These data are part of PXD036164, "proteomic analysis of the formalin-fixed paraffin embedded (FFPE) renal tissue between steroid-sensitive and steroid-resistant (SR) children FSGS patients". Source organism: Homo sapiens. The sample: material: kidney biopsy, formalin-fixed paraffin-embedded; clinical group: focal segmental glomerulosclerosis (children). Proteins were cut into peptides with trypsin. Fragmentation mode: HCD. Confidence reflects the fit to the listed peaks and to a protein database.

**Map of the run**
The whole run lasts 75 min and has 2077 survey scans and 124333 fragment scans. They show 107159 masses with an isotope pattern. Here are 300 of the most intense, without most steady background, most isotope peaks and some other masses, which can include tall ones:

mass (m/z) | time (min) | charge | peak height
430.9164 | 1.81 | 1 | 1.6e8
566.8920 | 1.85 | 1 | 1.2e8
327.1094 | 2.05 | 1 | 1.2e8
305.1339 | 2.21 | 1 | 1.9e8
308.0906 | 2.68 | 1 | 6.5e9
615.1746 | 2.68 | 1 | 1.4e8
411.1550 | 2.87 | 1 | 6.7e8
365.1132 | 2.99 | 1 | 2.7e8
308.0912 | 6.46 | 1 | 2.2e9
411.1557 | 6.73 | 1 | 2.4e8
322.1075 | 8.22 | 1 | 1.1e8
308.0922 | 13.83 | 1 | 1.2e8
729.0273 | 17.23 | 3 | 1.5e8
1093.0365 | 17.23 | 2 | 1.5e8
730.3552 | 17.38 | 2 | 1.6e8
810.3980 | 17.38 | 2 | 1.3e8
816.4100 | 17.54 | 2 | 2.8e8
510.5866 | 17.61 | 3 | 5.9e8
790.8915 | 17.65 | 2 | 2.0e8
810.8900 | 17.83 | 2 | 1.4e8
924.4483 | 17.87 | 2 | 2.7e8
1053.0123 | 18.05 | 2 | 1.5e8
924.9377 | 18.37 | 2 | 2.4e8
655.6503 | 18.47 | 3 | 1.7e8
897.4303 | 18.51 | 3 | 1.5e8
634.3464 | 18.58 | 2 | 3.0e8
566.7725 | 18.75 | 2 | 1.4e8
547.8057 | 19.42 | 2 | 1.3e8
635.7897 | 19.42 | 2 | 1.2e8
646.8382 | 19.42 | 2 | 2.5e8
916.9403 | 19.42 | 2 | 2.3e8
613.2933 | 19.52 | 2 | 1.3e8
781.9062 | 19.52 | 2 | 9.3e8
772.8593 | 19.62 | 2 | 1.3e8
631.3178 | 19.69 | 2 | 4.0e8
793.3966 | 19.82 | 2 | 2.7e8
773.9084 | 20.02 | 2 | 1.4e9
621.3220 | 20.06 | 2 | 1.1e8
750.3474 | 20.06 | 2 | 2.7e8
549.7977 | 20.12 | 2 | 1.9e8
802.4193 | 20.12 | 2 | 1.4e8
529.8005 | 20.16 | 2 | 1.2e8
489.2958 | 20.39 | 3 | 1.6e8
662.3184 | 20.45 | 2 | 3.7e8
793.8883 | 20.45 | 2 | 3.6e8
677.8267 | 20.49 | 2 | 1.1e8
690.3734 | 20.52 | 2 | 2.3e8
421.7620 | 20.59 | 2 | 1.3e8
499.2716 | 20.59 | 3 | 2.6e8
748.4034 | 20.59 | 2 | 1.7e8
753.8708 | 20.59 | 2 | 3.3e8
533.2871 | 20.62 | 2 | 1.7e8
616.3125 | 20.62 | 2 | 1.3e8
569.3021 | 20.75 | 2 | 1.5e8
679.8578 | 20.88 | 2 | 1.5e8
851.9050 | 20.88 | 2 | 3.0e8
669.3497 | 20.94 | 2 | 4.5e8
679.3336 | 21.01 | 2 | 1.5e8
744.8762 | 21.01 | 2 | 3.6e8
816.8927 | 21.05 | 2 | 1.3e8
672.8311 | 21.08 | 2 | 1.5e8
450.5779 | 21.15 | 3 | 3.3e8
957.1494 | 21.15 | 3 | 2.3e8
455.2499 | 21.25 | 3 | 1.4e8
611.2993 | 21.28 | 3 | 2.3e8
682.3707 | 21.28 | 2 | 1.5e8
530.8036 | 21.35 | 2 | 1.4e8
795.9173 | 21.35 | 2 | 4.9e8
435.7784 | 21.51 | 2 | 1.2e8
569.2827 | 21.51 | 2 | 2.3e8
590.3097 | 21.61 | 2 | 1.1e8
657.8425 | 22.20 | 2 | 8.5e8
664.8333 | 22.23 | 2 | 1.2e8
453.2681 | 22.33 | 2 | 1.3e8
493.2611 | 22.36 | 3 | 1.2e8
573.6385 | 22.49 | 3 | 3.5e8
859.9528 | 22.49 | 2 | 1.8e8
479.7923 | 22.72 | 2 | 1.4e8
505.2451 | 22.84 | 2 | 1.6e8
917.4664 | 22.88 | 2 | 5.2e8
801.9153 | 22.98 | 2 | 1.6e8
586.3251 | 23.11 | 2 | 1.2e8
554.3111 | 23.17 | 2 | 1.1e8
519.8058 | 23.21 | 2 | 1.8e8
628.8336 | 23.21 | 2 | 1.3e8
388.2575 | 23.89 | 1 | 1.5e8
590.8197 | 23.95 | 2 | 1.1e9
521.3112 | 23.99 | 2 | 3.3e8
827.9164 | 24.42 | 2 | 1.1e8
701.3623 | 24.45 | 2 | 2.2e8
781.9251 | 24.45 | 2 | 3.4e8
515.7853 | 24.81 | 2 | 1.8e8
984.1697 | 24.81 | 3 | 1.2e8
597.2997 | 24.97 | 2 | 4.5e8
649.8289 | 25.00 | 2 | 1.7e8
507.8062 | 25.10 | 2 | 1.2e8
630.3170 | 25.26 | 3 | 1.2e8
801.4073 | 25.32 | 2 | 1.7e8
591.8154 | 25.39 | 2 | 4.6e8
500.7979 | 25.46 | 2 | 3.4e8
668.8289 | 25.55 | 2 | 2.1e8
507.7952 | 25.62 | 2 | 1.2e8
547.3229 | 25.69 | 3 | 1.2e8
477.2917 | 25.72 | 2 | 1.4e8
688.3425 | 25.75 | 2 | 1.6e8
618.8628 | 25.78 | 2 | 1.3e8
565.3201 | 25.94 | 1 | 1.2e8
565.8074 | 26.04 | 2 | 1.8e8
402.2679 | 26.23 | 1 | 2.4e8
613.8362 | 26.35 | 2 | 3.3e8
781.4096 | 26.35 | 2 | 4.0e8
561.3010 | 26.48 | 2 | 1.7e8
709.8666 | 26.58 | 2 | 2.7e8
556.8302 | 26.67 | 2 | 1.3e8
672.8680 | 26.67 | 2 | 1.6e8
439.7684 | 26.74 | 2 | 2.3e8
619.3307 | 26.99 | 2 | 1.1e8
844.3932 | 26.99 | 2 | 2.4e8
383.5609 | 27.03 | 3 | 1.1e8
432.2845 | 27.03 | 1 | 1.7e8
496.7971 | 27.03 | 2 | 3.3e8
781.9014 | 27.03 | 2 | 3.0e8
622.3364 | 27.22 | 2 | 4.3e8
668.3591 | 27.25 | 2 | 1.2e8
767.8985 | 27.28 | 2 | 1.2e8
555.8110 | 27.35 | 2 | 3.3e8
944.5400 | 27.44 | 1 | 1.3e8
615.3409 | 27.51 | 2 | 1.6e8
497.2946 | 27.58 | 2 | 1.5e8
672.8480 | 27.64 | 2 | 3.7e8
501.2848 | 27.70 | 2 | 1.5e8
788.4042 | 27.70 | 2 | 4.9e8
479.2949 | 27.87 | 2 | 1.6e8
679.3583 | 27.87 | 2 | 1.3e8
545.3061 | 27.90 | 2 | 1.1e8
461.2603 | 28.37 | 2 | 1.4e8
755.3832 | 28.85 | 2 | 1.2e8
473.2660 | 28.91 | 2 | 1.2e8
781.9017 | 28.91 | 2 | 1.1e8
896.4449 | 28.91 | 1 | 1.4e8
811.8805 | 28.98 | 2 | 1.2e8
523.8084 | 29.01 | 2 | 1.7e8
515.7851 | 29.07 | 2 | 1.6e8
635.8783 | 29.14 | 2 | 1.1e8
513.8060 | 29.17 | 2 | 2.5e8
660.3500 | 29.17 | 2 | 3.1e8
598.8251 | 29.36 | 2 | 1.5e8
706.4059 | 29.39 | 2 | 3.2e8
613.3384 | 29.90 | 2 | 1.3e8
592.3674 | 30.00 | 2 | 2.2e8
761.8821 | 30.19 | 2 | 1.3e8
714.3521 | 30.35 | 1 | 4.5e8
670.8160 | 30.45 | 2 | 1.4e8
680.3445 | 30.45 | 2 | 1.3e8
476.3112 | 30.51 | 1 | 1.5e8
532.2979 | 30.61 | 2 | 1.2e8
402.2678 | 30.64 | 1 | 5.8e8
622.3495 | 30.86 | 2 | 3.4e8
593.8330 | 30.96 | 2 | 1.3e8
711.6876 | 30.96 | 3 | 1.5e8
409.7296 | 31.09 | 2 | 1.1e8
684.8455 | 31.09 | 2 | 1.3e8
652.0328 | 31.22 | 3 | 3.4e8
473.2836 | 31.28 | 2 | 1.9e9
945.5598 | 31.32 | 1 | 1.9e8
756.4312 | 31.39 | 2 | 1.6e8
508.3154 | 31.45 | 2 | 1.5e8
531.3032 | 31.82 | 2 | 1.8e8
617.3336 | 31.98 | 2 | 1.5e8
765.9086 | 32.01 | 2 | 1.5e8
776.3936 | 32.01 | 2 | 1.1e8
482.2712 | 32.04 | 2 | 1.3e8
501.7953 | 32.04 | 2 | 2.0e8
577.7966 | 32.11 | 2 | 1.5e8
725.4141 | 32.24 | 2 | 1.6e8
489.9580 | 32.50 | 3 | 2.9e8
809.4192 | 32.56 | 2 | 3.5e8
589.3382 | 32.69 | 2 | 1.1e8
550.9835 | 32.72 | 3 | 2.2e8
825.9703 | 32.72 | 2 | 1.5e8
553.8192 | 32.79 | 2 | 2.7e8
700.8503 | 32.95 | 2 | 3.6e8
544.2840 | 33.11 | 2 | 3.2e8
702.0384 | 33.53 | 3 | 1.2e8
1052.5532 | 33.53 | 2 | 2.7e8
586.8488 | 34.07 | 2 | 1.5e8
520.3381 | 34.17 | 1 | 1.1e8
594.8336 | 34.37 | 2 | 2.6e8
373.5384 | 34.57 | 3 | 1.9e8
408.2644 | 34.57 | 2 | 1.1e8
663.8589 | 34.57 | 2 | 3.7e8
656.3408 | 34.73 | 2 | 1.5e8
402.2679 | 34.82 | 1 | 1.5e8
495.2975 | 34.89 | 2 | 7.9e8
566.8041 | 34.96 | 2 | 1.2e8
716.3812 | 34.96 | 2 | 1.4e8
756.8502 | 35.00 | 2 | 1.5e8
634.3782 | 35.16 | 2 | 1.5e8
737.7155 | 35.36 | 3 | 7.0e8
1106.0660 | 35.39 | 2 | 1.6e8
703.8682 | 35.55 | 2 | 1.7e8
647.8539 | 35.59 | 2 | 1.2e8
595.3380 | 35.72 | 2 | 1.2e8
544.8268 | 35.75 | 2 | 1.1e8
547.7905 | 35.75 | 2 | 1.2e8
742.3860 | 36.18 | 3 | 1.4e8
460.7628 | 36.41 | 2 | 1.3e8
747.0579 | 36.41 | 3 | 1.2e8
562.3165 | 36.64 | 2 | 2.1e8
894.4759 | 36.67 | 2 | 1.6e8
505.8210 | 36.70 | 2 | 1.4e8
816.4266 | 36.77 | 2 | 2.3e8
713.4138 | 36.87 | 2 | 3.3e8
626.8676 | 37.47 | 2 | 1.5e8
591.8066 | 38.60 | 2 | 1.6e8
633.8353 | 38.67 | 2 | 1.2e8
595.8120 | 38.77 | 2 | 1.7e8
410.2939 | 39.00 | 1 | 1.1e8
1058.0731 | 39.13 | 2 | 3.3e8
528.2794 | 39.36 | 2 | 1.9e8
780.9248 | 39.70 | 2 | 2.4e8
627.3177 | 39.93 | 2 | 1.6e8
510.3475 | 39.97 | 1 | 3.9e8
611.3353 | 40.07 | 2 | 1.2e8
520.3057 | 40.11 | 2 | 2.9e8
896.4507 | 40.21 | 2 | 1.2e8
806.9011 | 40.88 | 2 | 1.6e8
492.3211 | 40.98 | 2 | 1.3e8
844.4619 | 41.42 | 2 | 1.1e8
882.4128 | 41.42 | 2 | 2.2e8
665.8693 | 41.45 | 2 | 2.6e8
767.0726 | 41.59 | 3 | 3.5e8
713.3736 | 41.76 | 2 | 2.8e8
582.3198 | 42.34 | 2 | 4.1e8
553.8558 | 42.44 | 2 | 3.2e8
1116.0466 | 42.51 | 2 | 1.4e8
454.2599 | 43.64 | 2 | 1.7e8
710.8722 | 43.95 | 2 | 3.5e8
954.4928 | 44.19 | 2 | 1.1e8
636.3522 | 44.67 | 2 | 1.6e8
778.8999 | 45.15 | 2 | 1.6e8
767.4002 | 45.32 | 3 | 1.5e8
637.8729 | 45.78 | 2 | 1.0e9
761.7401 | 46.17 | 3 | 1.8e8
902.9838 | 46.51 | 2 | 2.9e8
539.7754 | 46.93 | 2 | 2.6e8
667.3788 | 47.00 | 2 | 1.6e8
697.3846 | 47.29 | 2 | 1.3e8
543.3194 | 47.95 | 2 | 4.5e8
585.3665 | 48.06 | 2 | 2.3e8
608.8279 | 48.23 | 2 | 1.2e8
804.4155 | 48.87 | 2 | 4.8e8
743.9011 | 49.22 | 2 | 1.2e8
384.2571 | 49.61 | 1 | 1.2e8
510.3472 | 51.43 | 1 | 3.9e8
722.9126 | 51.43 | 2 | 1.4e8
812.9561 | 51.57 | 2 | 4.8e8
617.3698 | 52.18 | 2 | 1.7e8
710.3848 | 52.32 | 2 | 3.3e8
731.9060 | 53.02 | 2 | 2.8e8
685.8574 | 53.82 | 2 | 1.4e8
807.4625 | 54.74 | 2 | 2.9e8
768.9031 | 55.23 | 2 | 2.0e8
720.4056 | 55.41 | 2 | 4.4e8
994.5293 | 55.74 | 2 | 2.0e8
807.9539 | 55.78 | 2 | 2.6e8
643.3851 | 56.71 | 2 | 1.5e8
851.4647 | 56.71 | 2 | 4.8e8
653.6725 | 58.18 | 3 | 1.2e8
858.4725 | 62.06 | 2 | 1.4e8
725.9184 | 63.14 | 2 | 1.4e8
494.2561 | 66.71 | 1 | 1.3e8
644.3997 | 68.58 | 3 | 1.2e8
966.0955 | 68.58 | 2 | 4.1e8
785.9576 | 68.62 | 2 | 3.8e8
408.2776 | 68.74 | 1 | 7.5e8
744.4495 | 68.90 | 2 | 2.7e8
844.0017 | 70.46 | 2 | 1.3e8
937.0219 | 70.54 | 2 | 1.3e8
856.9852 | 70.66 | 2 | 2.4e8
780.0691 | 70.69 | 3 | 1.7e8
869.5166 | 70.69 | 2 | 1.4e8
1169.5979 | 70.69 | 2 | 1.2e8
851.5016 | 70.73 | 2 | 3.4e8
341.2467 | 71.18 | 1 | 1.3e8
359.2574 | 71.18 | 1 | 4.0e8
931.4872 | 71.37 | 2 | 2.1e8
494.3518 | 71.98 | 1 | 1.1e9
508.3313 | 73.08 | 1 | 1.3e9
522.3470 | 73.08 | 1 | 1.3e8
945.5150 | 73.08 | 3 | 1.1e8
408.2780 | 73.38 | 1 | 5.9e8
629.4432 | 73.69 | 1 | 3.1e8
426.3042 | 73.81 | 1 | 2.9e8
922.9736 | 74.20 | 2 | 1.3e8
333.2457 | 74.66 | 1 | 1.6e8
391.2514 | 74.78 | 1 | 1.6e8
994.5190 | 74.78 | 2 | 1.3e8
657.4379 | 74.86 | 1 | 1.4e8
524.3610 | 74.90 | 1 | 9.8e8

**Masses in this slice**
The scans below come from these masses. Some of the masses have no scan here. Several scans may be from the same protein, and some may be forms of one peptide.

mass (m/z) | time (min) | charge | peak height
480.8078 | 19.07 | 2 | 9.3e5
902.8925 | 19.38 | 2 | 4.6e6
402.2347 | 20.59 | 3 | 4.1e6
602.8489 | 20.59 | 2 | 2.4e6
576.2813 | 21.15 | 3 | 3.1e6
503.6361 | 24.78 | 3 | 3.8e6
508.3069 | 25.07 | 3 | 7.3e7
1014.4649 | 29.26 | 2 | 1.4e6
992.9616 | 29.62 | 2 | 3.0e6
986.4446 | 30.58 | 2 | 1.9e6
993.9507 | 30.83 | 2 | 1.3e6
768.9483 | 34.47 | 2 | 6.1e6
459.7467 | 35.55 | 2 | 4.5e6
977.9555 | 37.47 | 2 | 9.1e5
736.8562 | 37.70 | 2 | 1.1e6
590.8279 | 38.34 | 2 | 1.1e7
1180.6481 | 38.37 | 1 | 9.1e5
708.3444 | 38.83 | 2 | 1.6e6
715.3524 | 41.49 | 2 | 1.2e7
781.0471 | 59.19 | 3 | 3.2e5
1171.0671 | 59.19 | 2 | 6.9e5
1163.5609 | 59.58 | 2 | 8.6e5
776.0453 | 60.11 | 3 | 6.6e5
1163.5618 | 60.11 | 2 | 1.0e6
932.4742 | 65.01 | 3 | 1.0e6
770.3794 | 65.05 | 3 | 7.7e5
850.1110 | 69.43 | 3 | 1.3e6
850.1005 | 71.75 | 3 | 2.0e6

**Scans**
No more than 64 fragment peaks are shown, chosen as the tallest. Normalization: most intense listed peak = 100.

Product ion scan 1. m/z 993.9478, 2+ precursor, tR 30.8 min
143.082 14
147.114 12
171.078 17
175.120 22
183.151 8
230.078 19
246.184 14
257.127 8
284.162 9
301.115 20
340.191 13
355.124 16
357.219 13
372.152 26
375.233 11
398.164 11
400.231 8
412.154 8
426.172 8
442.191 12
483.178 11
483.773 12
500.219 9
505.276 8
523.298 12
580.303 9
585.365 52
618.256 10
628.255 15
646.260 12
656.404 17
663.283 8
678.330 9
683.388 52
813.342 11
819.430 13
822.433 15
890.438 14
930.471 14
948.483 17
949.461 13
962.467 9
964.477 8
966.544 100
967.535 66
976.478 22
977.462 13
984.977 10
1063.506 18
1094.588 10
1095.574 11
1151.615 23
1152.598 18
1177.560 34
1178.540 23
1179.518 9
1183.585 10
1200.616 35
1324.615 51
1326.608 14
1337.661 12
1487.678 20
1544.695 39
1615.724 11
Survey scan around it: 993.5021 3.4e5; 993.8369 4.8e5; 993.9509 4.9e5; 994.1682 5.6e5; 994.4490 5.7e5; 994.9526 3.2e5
Match: AANDAGYFNDEM[Dioxidation]APIEVK
Assignment confidence: 90%
Other contenders: nothing close
From: 3-ketoacyl-CoA thiolase, mitochondrial (ACAA2, P42765)
Peaks accounted for: 585.37 [y5], 1324.62 [y11], 1544.70 [y13], 1177.56 [y10], 372.15 [b4], 1487.68 [y12], 301.12 [int. AND], 1063.51 [y9], 948.48 [y8], 656.40 [y6], 355.12 [b4-NH3], 246.18 [y2], 143.08 [b2], 930.47 [y8-H2O], 340.19 [int. PIE], 819.43 [y7], 357.22 [y3-H2O], 646.26 [b7-NH3], 147.11 [y1], 375.23 [y3], 483.18 [b6-NH3], 1615.72 [y14], 500.22 [b6], 663.28 [b7], 426.17 [b5-NH3], 257.13 [b3]

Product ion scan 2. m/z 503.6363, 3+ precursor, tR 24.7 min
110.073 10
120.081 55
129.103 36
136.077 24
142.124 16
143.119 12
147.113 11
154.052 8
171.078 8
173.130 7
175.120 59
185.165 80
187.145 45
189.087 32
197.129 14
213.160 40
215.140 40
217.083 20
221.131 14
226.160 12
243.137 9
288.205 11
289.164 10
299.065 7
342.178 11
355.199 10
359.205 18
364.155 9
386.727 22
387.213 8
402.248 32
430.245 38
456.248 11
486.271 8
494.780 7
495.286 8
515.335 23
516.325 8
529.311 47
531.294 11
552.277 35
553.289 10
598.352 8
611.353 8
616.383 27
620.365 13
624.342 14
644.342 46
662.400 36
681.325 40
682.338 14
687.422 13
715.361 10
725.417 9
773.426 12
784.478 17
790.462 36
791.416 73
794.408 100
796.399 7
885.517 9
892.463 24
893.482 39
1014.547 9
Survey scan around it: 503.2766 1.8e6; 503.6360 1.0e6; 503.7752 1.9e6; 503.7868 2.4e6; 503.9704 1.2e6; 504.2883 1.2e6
Match: VGIPKETPALTINR
Assignment confidence: 98%
Other contenders: nothing close
From: 3-ketoacyl-CoA thiolase, mitochondrial (ACAA2, P42765)
Peaks accounted for: 175.12 [y1], 129.10 [a2], 402.25 [y3], 616.38 [y5], 784.48 [y7], 620.37 [y11++], 687.42 [y6], 289.16 [y2], 725.42 [b7], 1014.55 [y9], 885.52 [y8], 486.27 [y4-NH3], 495.29 [b10-NH3++], 611.35 [y11-H2O++]
Probably mixed in: ITFDVAPSR [z=2] - 215.14 [b2], 359.21 [y3], 430.25 [y4], 529.31 [y5], 644.34 [y6], 892.46 [y8]

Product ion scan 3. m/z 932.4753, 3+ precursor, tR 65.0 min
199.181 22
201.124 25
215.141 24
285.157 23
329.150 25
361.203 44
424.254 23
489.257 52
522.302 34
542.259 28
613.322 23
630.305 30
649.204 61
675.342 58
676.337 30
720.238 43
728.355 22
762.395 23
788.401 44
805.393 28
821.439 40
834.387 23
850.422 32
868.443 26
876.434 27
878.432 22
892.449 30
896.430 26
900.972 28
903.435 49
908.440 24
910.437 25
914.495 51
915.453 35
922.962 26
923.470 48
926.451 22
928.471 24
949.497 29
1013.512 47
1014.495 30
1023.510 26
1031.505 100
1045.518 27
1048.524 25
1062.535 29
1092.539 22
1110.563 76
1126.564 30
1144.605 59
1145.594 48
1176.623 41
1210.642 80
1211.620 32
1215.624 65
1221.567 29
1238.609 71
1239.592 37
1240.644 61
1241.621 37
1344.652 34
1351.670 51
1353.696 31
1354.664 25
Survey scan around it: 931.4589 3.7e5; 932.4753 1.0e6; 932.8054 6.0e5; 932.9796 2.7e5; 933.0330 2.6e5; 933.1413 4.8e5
Match: VSPETVDSVIM[Oxidation]GNVLQSS[Formyl]SDAIYLAR
Assignment confidence: 20%
Other contenders: VSPETVDSVIM[Oxidation]GNVLQSSS[Formyl]DAIYLAR 20%
From: 3-ketoacyl-CoA thiolase, mitochondrial (ACAA2, P42765), if the peptide is right
Peaks accounted for under the best match: 1110.56 [y10], 1238.61 [y11], 1351.67 [y12], 821.44 [y7], 522.30 [y4], 676.34 [y12++], 1221.57 [y11-NH3], 876.43 [y16-NH3++], 896.43 [b9-H2O], 1023.51 [y9], 613.32 [b6], 728.36 [b7], 1092.54 [y10-H2O], 926.45 [p-H2O+++]

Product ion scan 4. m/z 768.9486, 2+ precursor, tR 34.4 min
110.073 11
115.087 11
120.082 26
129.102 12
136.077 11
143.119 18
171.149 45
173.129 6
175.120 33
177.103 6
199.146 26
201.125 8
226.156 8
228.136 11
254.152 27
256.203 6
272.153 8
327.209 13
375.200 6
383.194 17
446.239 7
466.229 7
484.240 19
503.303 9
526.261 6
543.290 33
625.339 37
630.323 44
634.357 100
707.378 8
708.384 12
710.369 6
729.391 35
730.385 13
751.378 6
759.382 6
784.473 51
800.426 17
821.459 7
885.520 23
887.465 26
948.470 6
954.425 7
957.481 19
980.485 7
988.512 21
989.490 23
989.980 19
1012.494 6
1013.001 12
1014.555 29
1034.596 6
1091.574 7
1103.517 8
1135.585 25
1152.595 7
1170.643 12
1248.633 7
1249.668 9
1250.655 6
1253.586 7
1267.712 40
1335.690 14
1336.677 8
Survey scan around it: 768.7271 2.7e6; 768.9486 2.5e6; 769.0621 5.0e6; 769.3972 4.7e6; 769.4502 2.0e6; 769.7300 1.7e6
Relative to scan 2, this peptide measures about 28.00 Da heavier. The peaks in common include scan 2's y1, y7, y8 and y9. Shifted by that mass, divided by the ion's charge: that scan's y11++ to 634.36.
Match: VGIPK[Formyl]ETPALTINR
Assignment confidence: 90%
Other contenders: nothing close
From: 3-ketoacyl-CoA thiolase, mitochondrial (ACAA2, P42765)
Peaks accounted for: 634.36 [y11++], 784.47 [y7], 1267.71 [y11], 175.12 [y1], 1014.56 [y9], 885.52 [y8], 484.24 [int. PK[Formyl]ET], 383.19 [int. PK[Formyl]E], 1170.64 [y10], 129.10 [a2], 503.30 [y4], 1034.60 [b10]

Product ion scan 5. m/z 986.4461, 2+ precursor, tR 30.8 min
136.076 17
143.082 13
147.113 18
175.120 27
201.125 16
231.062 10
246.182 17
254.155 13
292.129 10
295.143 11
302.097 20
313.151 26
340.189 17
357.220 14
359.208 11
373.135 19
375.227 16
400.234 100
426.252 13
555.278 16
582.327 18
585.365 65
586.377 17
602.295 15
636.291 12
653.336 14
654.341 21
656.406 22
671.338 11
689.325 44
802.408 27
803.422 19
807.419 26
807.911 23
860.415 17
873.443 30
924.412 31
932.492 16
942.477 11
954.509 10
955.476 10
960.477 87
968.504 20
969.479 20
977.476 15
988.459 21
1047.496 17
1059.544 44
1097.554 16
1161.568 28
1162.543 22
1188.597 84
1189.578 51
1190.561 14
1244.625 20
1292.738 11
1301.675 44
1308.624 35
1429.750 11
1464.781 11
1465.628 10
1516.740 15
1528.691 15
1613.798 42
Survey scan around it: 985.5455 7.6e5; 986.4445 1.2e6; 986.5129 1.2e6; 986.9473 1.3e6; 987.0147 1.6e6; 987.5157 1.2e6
Against scan 1, this peptide measures about 15.00 Da lighter. Shared peaks include that scan's b2, y1, y2, y3, y5 and y6.
Match: AAN[Deamidated]DAGYFNDEM[Oxidation]APIEVK
Assignment confidence: 98%
Other contenders: nothing close
From: 3-ketoacyl-CoA thiolase, mitochondrial (ACAA2, P42765)
Peaks accounted for: 585.37 [y5], 1308.62 [y11], 1161.57 [y10], 656.41 [y6], 1244.63 [y11-CH4SO], 302.10 [int. AN[Deamidated]D], 373.14 [b4], 803.42 [y7], 147.11 [y1], 246.18 [y2], 340.19 [int. PIE], 136.08 [immonium Y], 1047.50 [y9], 1097.55 [y10-CH4SO], 932.49 [y8], 375.23 [y3], 1528.69 [y13], 357.22 [y3-H2O], 143.08 [b2], 292.13 [int. AGY]

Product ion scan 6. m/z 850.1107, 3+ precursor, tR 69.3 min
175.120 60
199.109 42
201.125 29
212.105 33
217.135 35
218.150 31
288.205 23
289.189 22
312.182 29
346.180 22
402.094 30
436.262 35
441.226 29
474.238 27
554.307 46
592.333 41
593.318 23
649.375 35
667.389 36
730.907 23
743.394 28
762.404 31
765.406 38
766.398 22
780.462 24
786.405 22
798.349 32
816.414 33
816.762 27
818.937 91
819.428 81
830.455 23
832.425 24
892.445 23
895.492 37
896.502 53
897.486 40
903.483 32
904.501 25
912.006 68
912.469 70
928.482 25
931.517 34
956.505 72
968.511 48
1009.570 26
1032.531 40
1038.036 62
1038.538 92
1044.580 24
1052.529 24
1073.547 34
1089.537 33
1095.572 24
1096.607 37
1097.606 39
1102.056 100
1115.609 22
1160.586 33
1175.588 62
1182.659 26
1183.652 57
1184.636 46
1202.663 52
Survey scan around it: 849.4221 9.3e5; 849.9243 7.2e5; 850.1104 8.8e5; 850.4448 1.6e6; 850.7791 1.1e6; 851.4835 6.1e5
Match: unassigned

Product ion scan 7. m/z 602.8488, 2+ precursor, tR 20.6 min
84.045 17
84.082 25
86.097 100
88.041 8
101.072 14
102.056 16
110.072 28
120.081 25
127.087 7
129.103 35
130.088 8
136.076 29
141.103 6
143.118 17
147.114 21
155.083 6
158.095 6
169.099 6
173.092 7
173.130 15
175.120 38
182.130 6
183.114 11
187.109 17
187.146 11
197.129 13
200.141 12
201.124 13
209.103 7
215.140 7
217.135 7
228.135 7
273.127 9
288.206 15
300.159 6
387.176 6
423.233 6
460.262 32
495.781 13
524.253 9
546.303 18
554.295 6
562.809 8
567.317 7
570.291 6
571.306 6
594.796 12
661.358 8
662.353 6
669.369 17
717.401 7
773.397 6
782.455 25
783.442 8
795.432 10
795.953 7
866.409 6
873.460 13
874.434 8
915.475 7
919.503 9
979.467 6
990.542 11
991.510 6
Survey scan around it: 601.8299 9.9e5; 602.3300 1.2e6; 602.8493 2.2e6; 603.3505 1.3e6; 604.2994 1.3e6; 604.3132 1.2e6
Match: ITAHLVH[Oxidation]ELR
Assignment confidence: 75%
Other contenders: nothing close
From: 3-ketoacyl-CoA thiolase, mitochondrial (ACAA2, P42765), if the peptide is right
Peaks accounted for: 86.10 [immonium L/I], 175.12 [y1], 460.26 [y7++], 110.07 [immonium H], 782.46 [y6], 546.30 [y9++], 669.37 [y5], 84.05 [immonium E-H2O], 102.06 [immonium E], 288.21 [y2], 495.78 [y8++], 197.13 [b2-H2O], 187.15 [a2], 990.54 [y8], 919.50 [y7], 215.14 [b2], 209.10 [int. AH], 173.09 [int. TA], 155.08 [int. TA-H2O], 423.23 [b4], 570.29 [y4], 158.10 [y1-NH3]

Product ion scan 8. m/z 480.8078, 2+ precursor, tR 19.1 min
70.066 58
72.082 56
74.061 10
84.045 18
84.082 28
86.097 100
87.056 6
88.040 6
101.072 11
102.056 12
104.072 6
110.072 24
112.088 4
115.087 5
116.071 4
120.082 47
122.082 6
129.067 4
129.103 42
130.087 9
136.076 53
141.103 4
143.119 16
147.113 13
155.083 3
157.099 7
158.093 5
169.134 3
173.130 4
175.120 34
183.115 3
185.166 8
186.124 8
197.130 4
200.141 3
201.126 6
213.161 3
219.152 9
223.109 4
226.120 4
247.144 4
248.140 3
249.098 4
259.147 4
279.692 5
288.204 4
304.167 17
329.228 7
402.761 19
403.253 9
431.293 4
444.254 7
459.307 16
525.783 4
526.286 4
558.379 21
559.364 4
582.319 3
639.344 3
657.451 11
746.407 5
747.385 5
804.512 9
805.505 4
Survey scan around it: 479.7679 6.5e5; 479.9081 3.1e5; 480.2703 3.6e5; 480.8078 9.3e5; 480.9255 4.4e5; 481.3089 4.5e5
Match: GVFVVAAK[Methyl]R
Assignment confidence: 85%
Other contenders: nothing close
From: 3-ketoacyl-CoA thiolase, mitochondrial (ACAA2, P42765)
Peaks accounted for: 72.08 [immonium V], 120.08 [immonium F], 129.10 [a2], 175.12 [y1], 558.38 [y5], 402.76 [y7++], 304.17 [b3], 459.31 [y4], 657.45 [y6], 804.51 [y7], 157.10 [b2], 329.23 [y6++], 158.09 [y1-NH3], 279.69 [y5++], 112.09 [immonium R-NH3]

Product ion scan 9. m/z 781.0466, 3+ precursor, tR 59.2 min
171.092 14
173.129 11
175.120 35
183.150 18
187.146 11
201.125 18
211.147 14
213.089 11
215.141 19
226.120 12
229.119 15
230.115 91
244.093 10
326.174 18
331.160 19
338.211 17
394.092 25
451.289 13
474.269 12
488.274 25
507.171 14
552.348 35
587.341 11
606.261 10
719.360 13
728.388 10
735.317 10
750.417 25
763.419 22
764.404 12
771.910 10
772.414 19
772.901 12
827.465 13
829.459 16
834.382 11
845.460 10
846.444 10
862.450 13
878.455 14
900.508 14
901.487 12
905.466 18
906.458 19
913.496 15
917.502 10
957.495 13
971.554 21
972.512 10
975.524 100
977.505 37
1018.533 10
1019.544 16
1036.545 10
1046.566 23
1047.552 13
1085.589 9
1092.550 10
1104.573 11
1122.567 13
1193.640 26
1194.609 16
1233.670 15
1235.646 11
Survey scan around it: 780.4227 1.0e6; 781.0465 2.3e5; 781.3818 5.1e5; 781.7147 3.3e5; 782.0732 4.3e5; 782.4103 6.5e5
Match: DM[Dioxidation]DLVEVNEAFAPQYLAVER
Assignment confidence: 40%
Other contenders: nothing close
From: 3-ketoacyl-CoA thiolase, mitochondrial (ACAA2, P42765), if the peptide is right
Peaks accounted for: 975.52 [y8], 175.12 [y1], 1193.64 [y10], 488.27 [y8++], 394.09 [b3], 750.42 [y6], 1046.57 [y9], 229.12 [y4-NH3++], 507.17 [b4], 474.27 [y4], 587.34 [y5]

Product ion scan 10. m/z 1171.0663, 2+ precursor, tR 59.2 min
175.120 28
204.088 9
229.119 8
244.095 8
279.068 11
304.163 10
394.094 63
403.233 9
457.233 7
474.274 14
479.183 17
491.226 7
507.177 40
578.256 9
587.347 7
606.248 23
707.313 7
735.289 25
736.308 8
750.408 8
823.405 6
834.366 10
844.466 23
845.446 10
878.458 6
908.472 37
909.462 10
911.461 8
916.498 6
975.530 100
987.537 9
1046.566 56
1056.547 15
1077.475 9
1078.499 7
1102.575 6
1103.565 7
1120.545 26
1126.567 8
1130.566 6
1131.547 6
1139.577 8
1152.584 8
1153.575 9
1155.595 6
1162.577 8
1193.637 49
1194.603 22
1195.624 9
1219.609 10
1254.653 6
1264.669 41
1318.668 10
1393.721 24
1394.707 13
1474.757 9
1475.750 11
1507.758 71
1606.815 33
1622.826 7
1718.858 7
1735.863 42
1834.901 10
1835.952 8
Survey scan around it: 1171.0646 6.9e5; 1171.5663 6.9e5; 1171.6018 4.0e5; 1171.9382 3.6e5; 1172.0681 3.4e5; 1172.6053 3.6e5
Match: DM[Dioxidation]DLVEVNEAFAPQYLAVER
Assignment confidence: 85%
Other contenders: nothing close
From: 3-ketoacyl-CoA thiolase, mitochondrial (ACAA2, P42765)
Peaks accounted for: 975.53 [y8], 1507.76 [y13], 394.09 [b3], 1046.57 [y9], 1193.64 [y10], 1735.86 [y15], 1264.67 [y11], 507.18 [b4], 1606.82 [y14], 175.12 [y1], 735.29 [b6], 1393.72 [y12], 606.25 [b5], 479.18 [a4], 474.27 [y4], 279.07 [b2], 834.37 [b7], 304.16 [y2], 1834.90 [y16], 909.46 [y16-NH3++], 403.23 [y3], 750.41 [y6], 244.10 [int. NE], 229.12 [int. DL], 587.35 [y5], 1718.86 [y15-NH3], 457.23 [y4-NH3], 878.46 [y7]

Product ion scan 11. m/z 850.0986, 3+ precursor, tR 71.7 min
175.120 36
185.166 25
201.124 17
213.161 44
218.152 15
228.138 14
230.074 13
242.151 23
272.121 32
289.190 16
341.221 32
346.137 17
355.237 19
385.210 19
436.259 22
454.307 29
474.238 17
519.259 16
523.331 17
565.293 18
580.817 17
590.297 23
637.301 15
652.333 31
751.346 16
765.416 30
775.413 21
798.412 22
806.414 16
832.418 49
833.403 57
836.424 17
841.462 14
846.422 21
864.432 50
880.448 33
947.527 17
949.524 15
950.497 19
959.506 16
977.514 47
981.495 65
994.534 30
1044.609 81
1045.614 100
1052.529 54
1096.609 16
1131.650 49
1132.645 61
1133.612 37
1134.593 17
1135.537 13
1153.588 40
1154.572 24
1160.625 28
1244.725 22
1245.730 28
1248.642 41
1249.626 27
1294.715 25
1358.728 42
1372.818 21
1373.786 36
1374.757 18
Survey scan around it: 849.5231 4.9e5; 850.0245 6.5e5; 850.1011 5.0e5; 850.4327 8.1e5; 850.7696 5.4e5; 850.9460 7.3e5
Match: no peptide assigned

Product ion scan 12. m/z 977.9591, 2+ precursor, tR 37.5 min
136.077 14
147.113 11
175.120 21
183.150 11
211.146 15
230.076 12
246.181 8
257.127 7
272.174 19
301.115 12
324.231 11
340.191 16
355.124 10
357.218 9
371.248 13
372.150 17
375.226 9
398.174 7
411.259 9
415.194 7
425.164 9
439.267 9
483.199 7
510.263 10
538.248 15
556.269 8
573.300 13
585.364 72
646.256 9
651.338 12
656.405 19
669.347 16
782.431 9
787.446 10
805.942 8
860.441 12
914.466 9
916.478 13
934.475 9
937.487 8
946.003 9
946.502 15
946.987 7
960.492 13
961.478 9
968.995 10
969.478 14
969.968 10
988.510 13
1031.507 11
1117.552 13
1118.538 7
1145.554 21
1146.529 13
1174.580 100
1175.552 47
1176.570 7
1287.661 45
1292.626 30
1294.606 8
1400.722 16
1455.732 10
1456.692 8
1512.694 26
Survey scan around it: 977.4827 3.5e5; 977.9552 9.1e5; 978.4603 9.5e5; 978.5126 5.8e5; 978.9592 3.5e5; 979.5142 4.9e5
Relative to scan 1, this peptide measures about 31.98 Da lighter. Recurring here: scan 1's b3, b4, y1, y2, y3, y5 and y6. Moved by the same mass: that scan's y7 to 787.45, y9 to 1031.51, y11 to 1292.63, y13 to 1512.69.
Match: AANDAGYFNDEMAPIEVK
Assignment confidence: 99%
Other contenders: nothing close
From: 3-ketoacyl-CoA thiolase, mitochondrial (ACAA2, P42765)
Peaks accounted for: 585.36 [y5], 1292.63 [y11], 1512.69 [y13], 1145.55 [y10], 656.41 [y6], 372.15 [b4], 136.08 [immonium Y], 916.48 [y8], 301.12 [int. AND], 1031.51 [y9], 147.11 [y1], 355.12 [b4-NH3], 787.45 [y7], 375.23 [y3], 357.22 [y3-H2O], 646.26 [b7-NH3], 246.18 [y2], 257.13 [b3]

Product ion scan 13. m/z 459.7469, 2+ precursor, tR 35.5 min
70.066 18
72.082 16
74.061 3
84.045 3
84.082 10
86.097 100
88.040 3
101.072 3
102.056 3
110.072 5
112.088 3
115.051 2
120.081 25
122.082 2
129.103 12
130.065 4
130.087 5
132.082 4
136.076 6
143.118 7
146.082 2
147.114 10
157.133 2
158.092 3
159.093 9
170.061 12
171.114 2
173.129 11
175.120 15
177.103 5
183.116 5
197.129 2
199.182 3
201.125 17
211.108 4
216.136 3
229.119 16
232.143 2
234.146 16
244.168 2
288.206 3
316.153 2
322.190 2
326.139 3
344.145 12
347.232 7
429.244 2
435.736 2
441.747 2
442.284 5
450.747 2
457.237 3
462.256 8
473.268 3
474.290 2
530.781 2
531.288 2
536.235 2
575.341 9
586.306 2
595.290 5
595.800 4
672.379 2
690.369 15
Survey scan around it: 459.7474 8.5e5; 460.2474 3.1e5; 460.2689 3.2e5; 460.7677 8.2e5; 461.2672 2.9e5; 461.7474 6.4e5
Match: [Formyl]-SLDLDISK
Assignment confidence: 85%
Other contenders: nothing close
From: 3-ketoacyl-CoA thiolase, mitochondrial (ACAA2, P42765)
Peaks accounted for: 86.10 [immonium L/I], 201.13 [a2], 234.15 [y2], 229.12 [b2], 690.37 [y6], 344.15 [b3], 129.10 [y1-H2O], 84.08 [immonium K-NH3], 147.11 [y1], 575.34 [y5], 462.26 [y4], 347.23 [y3], 130.09 [y1-NH3], 211.11 [b2-H2O], 216.14 [y2-H2O], 326.14 [b3-H2O], 88.04 [a1], 457.24 [b4], 316.15 [a3]

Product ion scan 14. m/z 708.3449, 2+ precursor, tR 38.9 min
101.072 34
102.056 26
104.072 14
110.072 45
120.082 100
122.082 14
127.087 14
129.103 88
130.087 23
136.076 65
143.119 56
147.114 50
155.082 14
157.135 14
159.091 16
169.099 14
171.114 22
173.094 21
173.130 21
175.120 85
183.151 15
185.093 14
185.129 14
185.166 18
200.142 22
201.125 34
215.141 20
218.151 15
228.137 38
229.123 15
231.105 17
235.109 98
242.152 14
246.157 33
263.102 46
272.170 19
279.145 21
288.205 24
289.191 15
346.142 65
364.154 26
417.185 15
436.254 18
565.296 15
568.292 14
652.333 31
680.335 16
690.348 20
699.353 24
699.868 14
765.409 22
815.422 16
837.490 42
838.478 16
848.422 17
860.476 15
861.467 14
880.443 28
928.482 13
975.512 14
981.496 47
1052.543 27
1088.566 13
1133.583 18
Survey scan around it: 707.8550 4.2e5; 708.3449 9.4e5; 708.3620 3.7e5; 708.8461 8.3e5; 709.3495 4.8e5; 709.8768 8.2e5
Match: DFTATDLSEFAAK
Assignment confidence: 99%
Other contenders: nothing close
From: 3-ketoacyl-CoA thiolase, mitochondrial (ACAA2, P42765)
Peaks accounted for: 120.08 [immonium F], 235.11 [a2], 129.10 [y1-H2O], 346.14 [b3-H2O], 147.11 [y1], 981.50 [y9], 263.10 [b2], 201.13 [y2-NH3], 652.33 [y6], 880.44 [y8], 1052.54 [y10], 364.15 [b3], 102.06 [immonium E], 130.09 [y1-NH3], 765.41 [y7], 200.14 [y2-H2O], 436.25 [y4], 218.15 [y2], 289.19 [y3], 565.30 [y5], 568.29 [y11-H2O++]

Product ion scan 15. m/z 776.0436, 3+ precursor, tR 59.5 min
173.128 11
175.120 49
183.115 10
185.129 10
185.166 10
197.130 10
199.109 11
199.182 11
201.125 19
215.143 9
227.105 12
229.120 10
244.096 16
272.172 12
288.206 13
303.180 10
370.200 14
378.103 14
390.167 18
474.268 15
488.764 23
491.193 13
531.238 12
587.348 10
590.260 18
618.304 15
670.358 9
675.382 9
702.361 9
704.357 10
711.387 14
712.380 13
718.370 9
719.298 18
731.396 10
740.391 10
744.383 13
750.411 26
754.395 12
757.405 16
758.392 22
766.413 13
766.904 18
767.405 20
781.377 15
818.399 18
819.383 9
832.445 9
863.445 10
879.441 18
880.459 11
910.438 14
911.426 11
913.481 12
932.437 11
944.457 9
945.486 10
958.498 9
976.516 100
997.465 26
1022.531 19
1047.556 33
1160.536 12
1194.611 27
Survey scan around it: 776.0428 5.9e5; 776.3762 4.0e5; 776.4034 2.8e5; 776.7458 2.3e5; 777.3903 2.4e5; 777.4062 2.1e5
Relative to scan 10, this peptide measures about 15.01 Da lighter. Recurring here: that scan's y1, y4, y5 and y6.
Match: DM[Oxidation]DLVEVNEAFAPQ[Deamidated]YLAVER
Assignment confidence: 98%
Other contenders: nothing close
From: 3-ketoacyl-CoA thiolase, mitochondrial (ACAA2, P42765)
Peaks accounted for: 976.52 [y8], 175.12 [y1], 1047.56 [y9], 1194.61 [y10], 750.41 [y6], 488.76 [y8++], 590.26 [b5], 390.17 [int. PQ[Deamidated]Y], 879.44 [y7], 719.30 [b6], 474.27 [y4], 378.10 [b3], 491.19 [b4], 587.35 [y5], 229.12 [y4-NH3++], 958.50 [y8-H2O]

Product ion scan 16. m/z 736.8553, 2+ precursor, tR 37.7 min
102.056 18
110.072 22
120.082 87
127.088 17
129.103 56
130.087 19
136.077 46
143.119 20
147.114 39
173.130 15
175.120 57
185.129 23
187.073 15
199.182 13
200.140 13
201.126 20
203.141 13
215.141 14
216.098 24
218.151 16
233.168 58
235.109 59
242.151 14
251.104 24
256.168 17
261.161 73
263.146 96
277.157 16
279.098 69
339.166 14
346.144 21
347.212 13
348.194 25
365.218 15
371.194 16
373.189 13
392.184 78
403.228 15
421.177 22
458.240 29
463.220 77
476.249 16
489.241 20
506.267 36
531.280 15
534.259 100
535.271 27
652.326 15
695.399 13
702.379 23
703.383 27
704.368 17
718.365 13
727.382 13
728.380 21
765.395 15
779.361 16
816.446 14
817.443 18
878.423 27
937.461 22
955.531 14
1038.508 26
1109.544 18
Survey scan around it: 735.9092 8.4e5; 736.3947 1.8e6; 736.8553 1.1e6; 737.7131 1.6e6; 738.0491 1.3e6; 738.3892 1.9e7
Relative to scan 14, the neutral mass is about 57.02 Da heavier. Shared peaks include that scan's y1, y2 and y6. Shifted by that mass: scan 14's y8 to 937.46, y9 to 1038.51, y10 to 1109.54.
Match: DFTATD[Carbamidomethyl]LSEFAAK
Assignment confidence: 70%
Other contenders: nothing close
From: 3-ketoacyl-CoA thiolase, mitochondrial (ACAA2, P42765), if the peptide is right
Peaks accounted for: 120.08 [immonium F], 235.11 [a2], 129.10 [y1-H2O], 147.11 [y1], 1038.51 [y9], 937.46 [y8], 346.14 [b3-H2O], 201.13 [y2-NH3], 130.09 [y1-NH3], 1109.54 [y10], 102.06 [immonium E], 218.15 [y2], 652.33 [y6], 200.14 [y2-H2O]

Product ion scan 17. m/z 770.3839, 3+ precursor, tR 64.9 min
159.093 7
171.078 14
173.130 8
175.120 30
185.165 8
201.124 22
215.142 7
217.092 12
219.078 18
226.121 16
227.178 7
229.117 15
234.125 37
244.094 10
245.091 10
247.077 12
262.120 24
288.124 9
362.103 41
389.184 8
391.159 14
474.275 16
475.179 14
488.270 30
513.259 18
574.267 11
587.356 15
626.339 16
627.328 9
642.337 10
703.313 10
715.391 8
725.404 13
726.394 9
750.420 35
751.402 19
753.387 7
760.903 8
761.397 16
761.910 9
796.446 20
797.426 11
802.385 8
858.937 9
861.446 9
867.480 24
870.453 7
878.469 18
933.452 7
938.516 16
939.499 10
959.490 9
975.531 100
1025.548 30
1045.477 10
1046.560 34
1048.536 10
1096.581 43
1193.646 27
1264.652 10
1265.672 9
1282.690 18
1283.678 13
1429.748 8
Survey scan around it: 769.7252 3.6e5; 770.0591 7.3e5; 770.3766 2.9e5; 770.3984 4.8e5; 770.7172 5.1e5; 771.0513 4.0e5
Against scan 10, the neutral mass is about 31.99 Da lighter. The peaks in common include that scan's y4, y5, y6, y7, y8, y9, y10 and y11. Shifted by that mass: that scan's b2 to 247.08, b3 to 362.10, b4 to 475.18, b5 to 574.27, b6 to 703.31.
Match: DMDLVEVNEAFAPQYLAVER
Assignment confidence: 99%
Other contenders: nothing close
From: 3-ketoacyl-CoA thiolase, mitochondrial (ACAA2, P42765)
Peaks accounted for: 975.53 [y8], 362.10 [b3], 750.42 [y6], 1046.56 [y9], 488.27 [y8++], 175.12 [y1], 1193.65 [y10], 219.08 [a2], 878.47 [y7], 474.28 [y4], 587.36 [y5], 475.18 [b4], 247.08 [b2], 574.27 [b5], 703.31 [b6], 1264.65 [y11], 1045.48 [b9], 861.45 [y7-NH3], 389.18 [int. PQY], 802.39 [b7]

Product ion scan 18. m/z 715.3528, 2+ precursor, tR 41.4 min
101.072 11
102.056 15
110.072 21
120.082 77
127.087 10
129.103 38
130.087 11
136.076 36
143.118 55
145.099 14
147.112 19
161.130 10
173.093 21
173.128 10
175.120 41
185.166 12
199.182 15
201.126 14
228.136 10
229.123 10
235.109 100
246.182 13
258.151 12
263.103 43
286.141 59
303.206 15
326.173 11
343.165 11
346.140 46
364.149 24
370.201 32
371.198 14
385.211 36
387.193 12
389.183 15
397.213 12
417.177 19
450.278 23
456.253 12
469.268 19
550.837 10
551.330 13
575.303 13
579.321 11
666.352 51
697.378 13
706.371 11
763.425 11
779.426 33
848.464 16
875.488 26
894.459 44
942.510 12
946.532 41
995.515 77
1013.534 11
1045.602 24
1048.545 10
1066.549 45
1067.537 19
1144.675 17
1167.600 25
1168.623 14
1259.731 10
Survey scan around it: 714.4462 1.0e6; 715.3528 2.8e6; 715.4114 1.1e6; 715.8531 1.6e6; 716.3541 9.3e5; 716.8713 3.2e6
Match: unidentified

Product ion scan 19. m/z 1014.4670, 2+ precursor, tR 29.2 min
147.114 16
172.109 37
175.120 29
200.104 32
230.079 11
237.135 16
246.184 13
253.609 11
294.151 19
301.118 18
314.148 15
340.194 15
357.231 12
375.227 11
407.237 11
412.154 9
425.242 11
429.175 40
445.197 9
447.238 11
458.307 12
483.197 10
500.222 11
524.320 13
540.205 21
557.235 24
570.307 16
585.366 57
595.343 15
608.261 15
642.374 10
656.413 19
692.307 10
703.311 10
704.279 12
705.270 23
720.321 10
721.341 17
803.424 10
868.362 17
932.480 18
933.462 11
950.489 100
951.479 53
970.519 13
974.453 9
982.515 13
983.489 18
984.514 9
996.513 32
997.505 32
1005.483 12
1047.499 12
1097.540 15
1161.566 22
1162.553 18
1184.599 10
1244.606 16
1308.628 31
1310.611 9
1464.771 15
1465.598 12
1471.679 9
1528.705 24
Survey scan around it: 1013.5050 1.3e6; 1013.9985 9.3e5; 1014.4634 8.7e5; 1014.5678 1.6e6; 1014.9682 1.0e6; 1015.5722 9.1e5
Relative to scan 5, this peptide measures about 56.04 Da heavier. Shared peaks include scan 5's y5, y6, y7, y8, y9, y10, y11 and y13. Moved by the same mass: scan 5's b4 to 429.18.
Match: [Carbamidomethyl]-AANDAGYFNDEM[Oxidation]APIEVK
Assignment confidence: 70%
Other contenders: nothing close
From: 3-ketoacyl-CoA thiolase, mitochondrial (ACAA2, P42765), if the peptide is right
Peaks accounted for: 585.37 [y5], 429.18 [b4], 172.11 [a2], 200.10 [b2], 1308.63 [y11], 1528.71 [y13], 557.24 [b6], 1161.57 [y10], 540.21 [b6-NH3], 656.41 [y6], 301.12 [int. AND], 932.48 [y8], 147.11 [y1], 314.15 [b3], 246.18 [y2], 1047.50 [y9], 500.22 [b5], 375.23 [y3], 803.42 [y7], 412.15 [b4-NH3], 1471.68 [y12]

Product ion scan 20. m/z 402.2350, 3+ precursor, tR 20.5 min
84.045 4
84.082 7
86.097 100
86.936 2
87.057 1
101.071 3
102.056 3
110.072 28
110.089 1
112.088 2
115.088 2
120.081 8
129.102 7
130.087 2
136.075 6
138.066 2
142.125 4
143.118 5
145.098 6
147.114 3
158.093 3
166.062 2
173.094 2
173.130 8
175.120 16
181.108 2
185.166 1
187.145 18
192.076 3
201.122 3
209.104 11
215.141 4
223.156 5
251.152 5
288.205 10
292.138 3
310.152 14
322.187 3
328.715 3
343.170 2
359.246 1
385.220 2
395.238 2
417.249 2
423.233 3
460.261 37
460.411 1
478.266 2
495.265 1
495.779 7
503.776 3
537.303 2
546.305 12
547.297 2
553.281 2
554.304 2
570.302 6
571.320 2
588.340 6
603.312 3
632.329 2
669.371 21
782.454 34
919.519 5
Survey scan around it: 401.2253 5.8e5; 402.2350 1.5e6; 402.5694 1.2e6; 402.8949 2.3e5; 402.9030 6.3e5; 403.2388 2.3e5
Match: ITAHLVH[Oxidation]ELR
Assignment confidence: 75%
Other contenders: nothing close
From: 3-ketoacyl-CoA thiolase, mitochondrial (ACAA2, P42765), if the peptide is right
Peaks accounted for: 86.10 [immonium L/I], 460.26 [y7++], 782.45 [y6], 110.07 [immonium H], 669.37 [y5], 187.15 [a2], 175.12 [y1], 310.15 [int. TAH], 546.31 [y9++], 209.10 [int. AH], 288.21 [y2], 495.78 [y8++], 570.30 [y4], 145.10 [int. TA-CO], 251.15 [int. HL], 223.16 [int. HL-CO], 919.52 [y7], 84.05 [immonium E-H2O], 215.14 [b2], 322.19 [int. AHL], 423.23 [b4], 158.09 [y1-NH3], 102.06 [immonium E], 181.11 [int. AH-CO], 112.09 [immonium R-NH3], 417.25 [y3], 173.09 [int. TA], 553.28 [y4-NH3], 537.30 [y9-H2O++]

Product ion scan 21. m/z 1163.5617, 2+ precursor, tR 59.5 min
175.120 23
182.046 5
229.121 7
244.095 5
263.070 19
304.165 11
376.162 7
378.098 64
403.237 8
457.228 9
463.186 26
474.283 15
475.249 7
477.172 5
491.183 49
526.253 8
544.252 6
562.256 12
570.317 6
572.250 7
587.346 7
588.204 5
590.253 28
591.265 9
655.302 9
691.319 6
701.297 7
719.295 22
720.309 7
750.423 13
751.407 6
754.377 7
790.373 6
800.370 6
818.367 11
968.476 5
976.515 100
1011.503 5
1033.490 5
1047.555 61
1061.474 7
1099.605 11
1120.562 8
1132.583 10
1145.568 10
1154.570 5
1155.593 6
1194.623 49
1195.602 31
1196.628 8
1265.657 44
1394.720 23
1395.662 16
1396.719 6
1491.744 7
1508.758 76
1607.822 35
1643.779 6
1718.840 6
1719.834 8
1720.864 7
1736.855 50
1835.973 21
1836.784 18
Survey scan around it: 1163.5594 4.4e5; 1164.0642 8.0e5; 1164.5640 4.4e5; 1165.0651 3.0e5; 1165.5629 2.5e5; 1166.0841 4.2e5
Same neutral mass as scan 15, at another charge and at about the same time. The peaks in common include scan 15's b5, b6, y1, y5, y6, y8, y9 and y10.
Match: DM[Oxidation]DLVEVNEAFAPQ[Deamidated]YLAVER
Assignment confidence: 95%
Other contenders: nothing close
From: 3-ketoacyl-CoA thiolase, mitochondrial (ACAA2, P42765)
Peaks accounted for: 976.52 [y8], 1508.76 [y13], 378.10 [b3], 1047.56 [y9], 1736.86 [y15], 1194.62 [y10], 491.18 [b4], 1265.66 [y11], 1607.82 [y14], 590.25 [b5], 463.19 [a4], 1394.72 [y12], 175.12 [y1], 719.30 [b6], 263.07 [b2], 750.42 [y6], 562.26 [a5], 818.37 [b7], 304.17 [y2], 526.25 [b5-CH4SO], 403.24 [y3], 1719.83 [y15-NH3], 572.25 [b5-H2O], 701.30 [b6-H2O], 1491.74 [y13-NH3], 587.35 [y5], 229.12 [int. DL], 1718.84 [y15-H2O], 790.37 [a7], 570.32 [y5-NH3], 244.10 [int. NE], 1154.57 [p-H2O++]

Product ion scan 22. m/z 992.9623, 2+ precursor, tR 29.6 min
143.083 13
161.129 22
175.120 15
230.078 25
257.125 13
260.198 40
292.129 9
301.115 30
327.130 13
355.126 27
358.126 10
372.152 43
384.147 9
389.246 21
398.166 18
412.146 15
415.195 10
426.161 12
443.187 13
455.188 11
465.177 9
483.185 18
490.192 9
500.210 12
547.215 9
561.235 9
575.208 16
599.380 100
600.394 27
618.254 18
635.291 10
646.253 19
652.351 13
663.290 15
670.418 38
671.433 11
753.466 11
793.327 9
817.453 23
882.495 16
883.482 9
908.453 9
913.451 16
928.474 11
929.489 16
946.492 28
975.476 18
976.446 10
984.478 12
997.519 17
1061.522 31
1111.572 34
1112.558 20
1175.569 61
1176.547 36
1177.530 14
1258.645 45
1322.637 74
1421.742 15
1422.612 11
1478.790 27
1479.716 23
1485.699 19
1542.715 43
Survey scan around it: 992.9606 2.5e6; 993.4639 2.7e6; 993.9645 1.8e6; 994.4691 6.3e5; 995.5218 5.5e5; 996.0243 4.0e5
Match: unidentified

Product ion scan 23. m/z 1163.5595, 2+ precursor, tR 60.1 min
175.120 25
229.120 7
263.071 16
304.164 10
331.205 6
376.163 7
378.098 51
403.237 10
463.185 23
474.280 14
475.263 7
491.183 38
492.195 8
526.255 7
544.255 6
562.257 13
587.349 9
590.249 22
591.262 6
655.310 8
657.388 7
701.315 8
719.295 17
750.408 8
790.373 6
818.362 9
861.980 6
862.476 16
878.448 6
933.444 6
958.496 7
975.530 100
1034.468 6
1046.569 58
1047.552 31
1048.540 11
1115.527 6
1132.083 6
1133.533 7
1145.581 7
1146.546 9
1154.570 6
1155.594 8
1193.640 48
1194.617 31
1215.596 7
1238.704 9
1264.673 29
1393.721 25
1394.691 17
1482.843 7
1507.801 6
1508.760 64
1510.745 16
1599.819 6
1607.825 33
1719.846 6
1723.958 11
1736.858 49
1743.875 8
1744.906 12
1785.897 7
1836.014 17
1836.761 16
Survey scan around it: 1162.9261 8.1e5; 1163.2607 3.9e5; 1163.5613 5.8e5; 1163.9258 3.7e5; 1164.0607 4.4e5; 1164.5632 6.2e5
Same precursor as scan 21. A modification may sit on another residue here, which would move the fragments between the two sites. Recurring here: that scan's y1, y2, y3, y5, y6, y13, y14 and y15.
Match: DM[Oxidation]DLVEVN[Deamidated]EAFAPQYLAVER
Assignment confidence: 98%
Other contenders: nothing close
From: 3-ketoacyl-CoA thiolase, mitochondrial (ACAA2, P42765)
Peaks accounted for: 975.53 [y8], 1508.76 [y13], 1046.57 [y9], 378.10 [b3], 1736.86 [y15], 1193.64 [y10], 491.18 [b4], 1607.83 [y14], 1264.67 [y11], 1393.72 [y12], 175.12 [y1], 463.19 [a4], 590.25 [b5], 719.30 [b6], 263.07 [b2], 562.26 [a5], 304.16 [y2], 403.24 [y3], 818.36 [b7], 587.35 [y5], 750.41 [y6], 229.12 [int. DL], 526.26 [b5-CH4SO], 958.50 [y8-NH3], 1719.85 [y15-NH3], 790.37 [a7]

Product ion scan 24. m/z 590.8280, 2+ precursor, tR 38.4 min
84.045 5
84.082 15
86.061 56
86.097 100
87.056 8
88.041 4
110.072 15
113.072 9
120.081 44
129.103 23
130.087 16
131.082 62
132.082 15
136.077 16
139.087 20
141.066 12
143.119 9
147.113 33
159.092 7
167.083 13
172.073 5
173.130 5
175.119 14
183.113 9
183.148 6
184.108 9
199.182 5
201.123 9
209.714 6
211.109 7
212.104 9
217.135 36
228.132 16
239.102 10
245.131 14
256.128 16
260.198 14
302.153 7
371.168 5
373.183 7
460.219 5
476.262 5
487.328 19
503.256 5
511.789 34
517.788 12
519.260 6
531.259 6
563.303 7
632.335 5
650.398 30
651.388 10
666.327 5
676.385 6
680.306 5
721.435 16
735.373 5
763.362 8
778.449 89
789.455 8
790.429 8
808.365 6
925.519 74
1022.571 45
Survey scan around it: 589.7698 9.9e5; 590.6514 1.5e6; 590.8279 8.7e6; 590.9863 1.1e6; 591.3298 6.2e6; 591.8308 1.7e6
Match: [Carbamidomethyl]-TPFGAYGGLLK
Assignment confidence: 85%
Other contenders: nothing close
From: 3-ketoacyl-CoA thiolase, mitochondrial (ACAA2, P42765)
Peaks accounted for: 86.10 [immonium L/I], 778.45 [y8], 925.52 [y9], 131.08 [a1], 1022.57 [y10], 120.08 [immonium F], 217.14 [int. PF-CO], 511.79 [y10++], 147.11 [y1], 129.10 [y1-H2O], 487.33 [y5], 136.08 [immonium Y], 130.09 [y1-NH3], 256.13 [b2], 228.13 [a2], 84.08 [immonium K-NH3], 245.13 [int. PF], 260.20 [y2], 302.15 [int. PFG], 531.26 [b5], 808.37 [b8], 460.22 [b4]

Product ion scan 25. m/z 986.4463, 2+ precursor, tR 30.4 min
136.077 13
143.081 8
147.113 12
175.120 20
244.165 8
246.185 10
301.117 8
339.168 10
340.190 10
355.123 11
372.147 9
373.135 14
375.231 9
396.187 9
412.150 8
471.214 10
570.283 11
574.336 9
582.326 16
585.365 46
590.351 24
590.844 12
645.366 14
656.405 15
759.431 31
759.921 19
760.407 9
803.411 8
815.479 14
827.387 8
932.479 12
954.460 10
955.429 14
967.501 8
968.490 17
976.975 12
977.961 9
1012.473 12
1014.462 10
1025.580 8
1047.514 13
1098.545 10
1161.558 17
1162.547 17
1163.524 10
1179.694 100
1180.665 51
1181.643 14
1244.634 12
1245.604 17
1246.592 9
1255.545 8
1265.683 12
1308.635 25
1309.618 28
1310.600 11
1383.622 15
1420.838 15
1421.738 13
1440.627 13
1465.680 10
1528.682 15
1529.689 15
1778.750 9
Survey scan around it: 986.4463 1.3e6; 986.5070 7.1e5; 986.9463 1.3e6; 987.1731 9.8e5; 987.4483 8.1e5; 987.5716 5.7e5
The same precursor as scan 5 and at about the same time. A modification may sit on another residue here, which would move the fragments between the two sites. Shared peaks include scan 5's b2, y1, y2, y3, y5, y6, y8 and y9.
Match: AANDAGYFN[Deamidated]DEM[Oxidation]APIEVK
Assignment confidence: 75%
Other contenders: AAN[Deamidated]DAGYFNDEM[Oxidation]APIEVK 15%
From: 3-ketoacyl-CoA thiolase, mitochondrial (ACAA2, P42765)
Peaks accounted for under the best match: 585.37 [y5], 1309.62 [y11], 1162.55 [y10], 1245.60 [y11-CH4SO], 1529.69 [y13], 656.41 [y6], 136.08 [immonium Y], 1047.51 [y9], 147.11 [y1], 932.48 [y8], 355.12 [b4-NH3], 246.19 [y2], 340.19 [int. PIE], 1098.55 [y10-CH4SO], 375.23 [y3], 372.15 [b4], 143.08 [b2], 301.12 [int. AND]

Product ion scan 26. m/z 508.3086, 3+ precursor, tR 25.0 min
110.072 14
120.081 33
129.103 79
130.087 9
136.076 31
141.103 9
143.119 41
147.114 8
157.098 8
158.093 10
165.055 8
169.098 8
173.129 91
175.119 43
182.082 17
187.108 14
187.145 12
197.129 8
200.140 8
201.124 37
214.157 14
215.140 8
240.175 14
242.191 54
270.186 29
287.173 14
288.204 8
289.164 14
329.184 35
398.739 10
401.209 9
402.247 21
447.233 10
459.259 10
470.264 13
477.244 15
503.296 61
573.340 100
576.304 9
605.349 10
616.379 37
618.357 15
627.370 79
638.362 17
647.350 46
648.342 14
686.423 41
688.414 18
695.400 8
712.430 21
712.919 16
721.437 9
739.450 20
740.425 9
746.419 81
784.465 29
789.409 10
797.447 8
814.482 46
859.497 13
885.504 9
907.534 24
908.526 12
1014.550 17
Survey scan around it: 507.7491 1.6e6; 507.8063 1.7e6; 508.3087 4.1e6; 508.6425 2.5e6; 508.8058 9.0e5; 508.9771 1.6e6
Relative to scan 2, the neutral mass is about 14.02 Da heavier. The peaks in common include scan 2's y1, y2, y3, y5, y7, y8 and y9. Shifted by that mass, divided by the ion's charge: that scan's y11++ to 627.37.
Match: VGIPK[Methyl]ETPALTINR
Assignment confidence: 85%
Other contenders: nothing close
From: 3-ketoacyl-CoA thiolase, mitochondrial (ACAA2, P42765)
Peaks accounted for: 129.10 [a2], 627.37 [y11++], 503.30 [y4], 242.19 [a3], 175.12 [y1], 616.38 [y5], 329.18 [int. TIN], 270.19 [b3], 784.47 [y7], 907.53 [b9], 712.43 [y13++], 402.25 [y3], 1014.55 [y9], 618.36 [y11-H2O++], 289.16 [y2], 470.26 [int. PK[Methyl]ET], 158.09 [y1-NH3], 885.50 [y8], 721.44 [b7-H2O], 157.10 [b2]

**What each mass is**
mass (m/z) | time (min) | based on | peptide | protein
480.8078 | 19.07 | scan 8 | GVFVVAAK[Methyl]R | ACAA2
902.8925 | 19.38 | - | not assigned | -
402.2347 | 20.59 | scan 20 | ITAHLVH[Oxidation]ELR (uncertain) | ACAA2, if the peptide is right
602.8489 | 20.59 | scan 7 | ITAHLVH[Oxidation]ELR (uncertain) | ACAA2, if the peptide is right
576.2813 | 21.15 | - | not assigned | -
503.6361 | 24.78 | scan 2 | VGIPKETPALTINR | ACAA2
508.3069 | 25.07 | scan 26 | VGIPK[Methyl]ETPALTINR | ACAA2
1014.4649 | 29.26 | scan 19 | [Carbamidomethyl]-AANDAGYFNDEM[Oxidation]APIEVK (uncertain) | ACAA2, if the peptide is right
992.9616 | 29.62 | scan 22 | not assigned | -
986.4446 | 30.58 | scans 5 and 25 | AAN[Deamidated]DAGYFNDEM[Oxidation]APIEVK | ACAA2
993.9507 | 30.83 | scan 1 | AANDAGYFNDEM[Dioxidation]APIEVK | ACAA2
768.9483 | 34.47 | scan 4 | VGIPK[Formyl]ETPALTINR | ACAA2
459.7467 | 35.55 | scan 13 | [Formyl]-SLDLDISK | ACAA2
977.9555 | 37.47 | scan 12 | AANDAGYFNDEMAPIEVK | ACAA2
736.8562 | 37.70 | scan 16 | DFTATD[Carbamidomethyl]LSEFAAK (uncertain) | ACAA2, if the peptide is right
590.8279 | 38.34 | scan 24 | [Carbamidomethyl]-TPFGAYGGLLK | ACAA2
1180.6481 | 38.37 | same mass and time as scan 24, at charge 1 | [Carbamidomethyl]-TPFGAYGGLLK | ACAA2
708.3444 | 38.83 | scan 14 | DFTATDLSEFAAK | ACAA2
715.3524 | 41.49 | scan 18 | not assigned | -
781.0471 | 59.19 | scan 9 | DM[Dioxidation]DLVEVNEAFAPQYLAVER (only a guess) | ACAA2, if the peptide is right
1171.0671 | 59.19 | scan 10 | DM[Dioxidation]DLVEVNEAFAPQYLAVER | ACAA2
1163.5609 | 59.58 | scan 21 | DM[Oxidation]DLVEVNEAFAPQ[Deamidated]YLAVER | ACAA2
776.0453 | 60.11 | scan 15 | DM[Oxidation]DLVEVNEAFAPQ[Deamidated]YLAVER | ACAA2
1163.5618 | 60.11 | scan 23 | DM[Oxidation]DLVEVN[Deamidated]EAFAPQYLAVER | ACAA2
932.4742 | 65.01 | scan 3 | VSPETVDSVIM[Oxidation]GNVLQSS[Formyl]SDAIYLAR (only a guess) | ACAA2, if the peptide is right
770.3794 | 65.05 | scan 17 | DMDLVEVNEAFAPQYLAVER | ACAA2
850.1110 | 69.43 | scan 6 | not assigned | -
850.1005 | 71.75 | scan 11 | not assigned | -

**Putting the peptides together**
- Scans 1, 2, 4, 5, 8, 10, 12, 13, 14, 15, 17, 21, 23, 24, 25 and 26: 7 peptides of 3-ketoacyl-CoA thiolase, mitochondrial (ACAA2, P42765). These scans cover residues 6-38, 77-90, 192-209 and 313-340 of its 397 residues. Scans 3, 7, 9, 16, 19 and 20 may belong here too.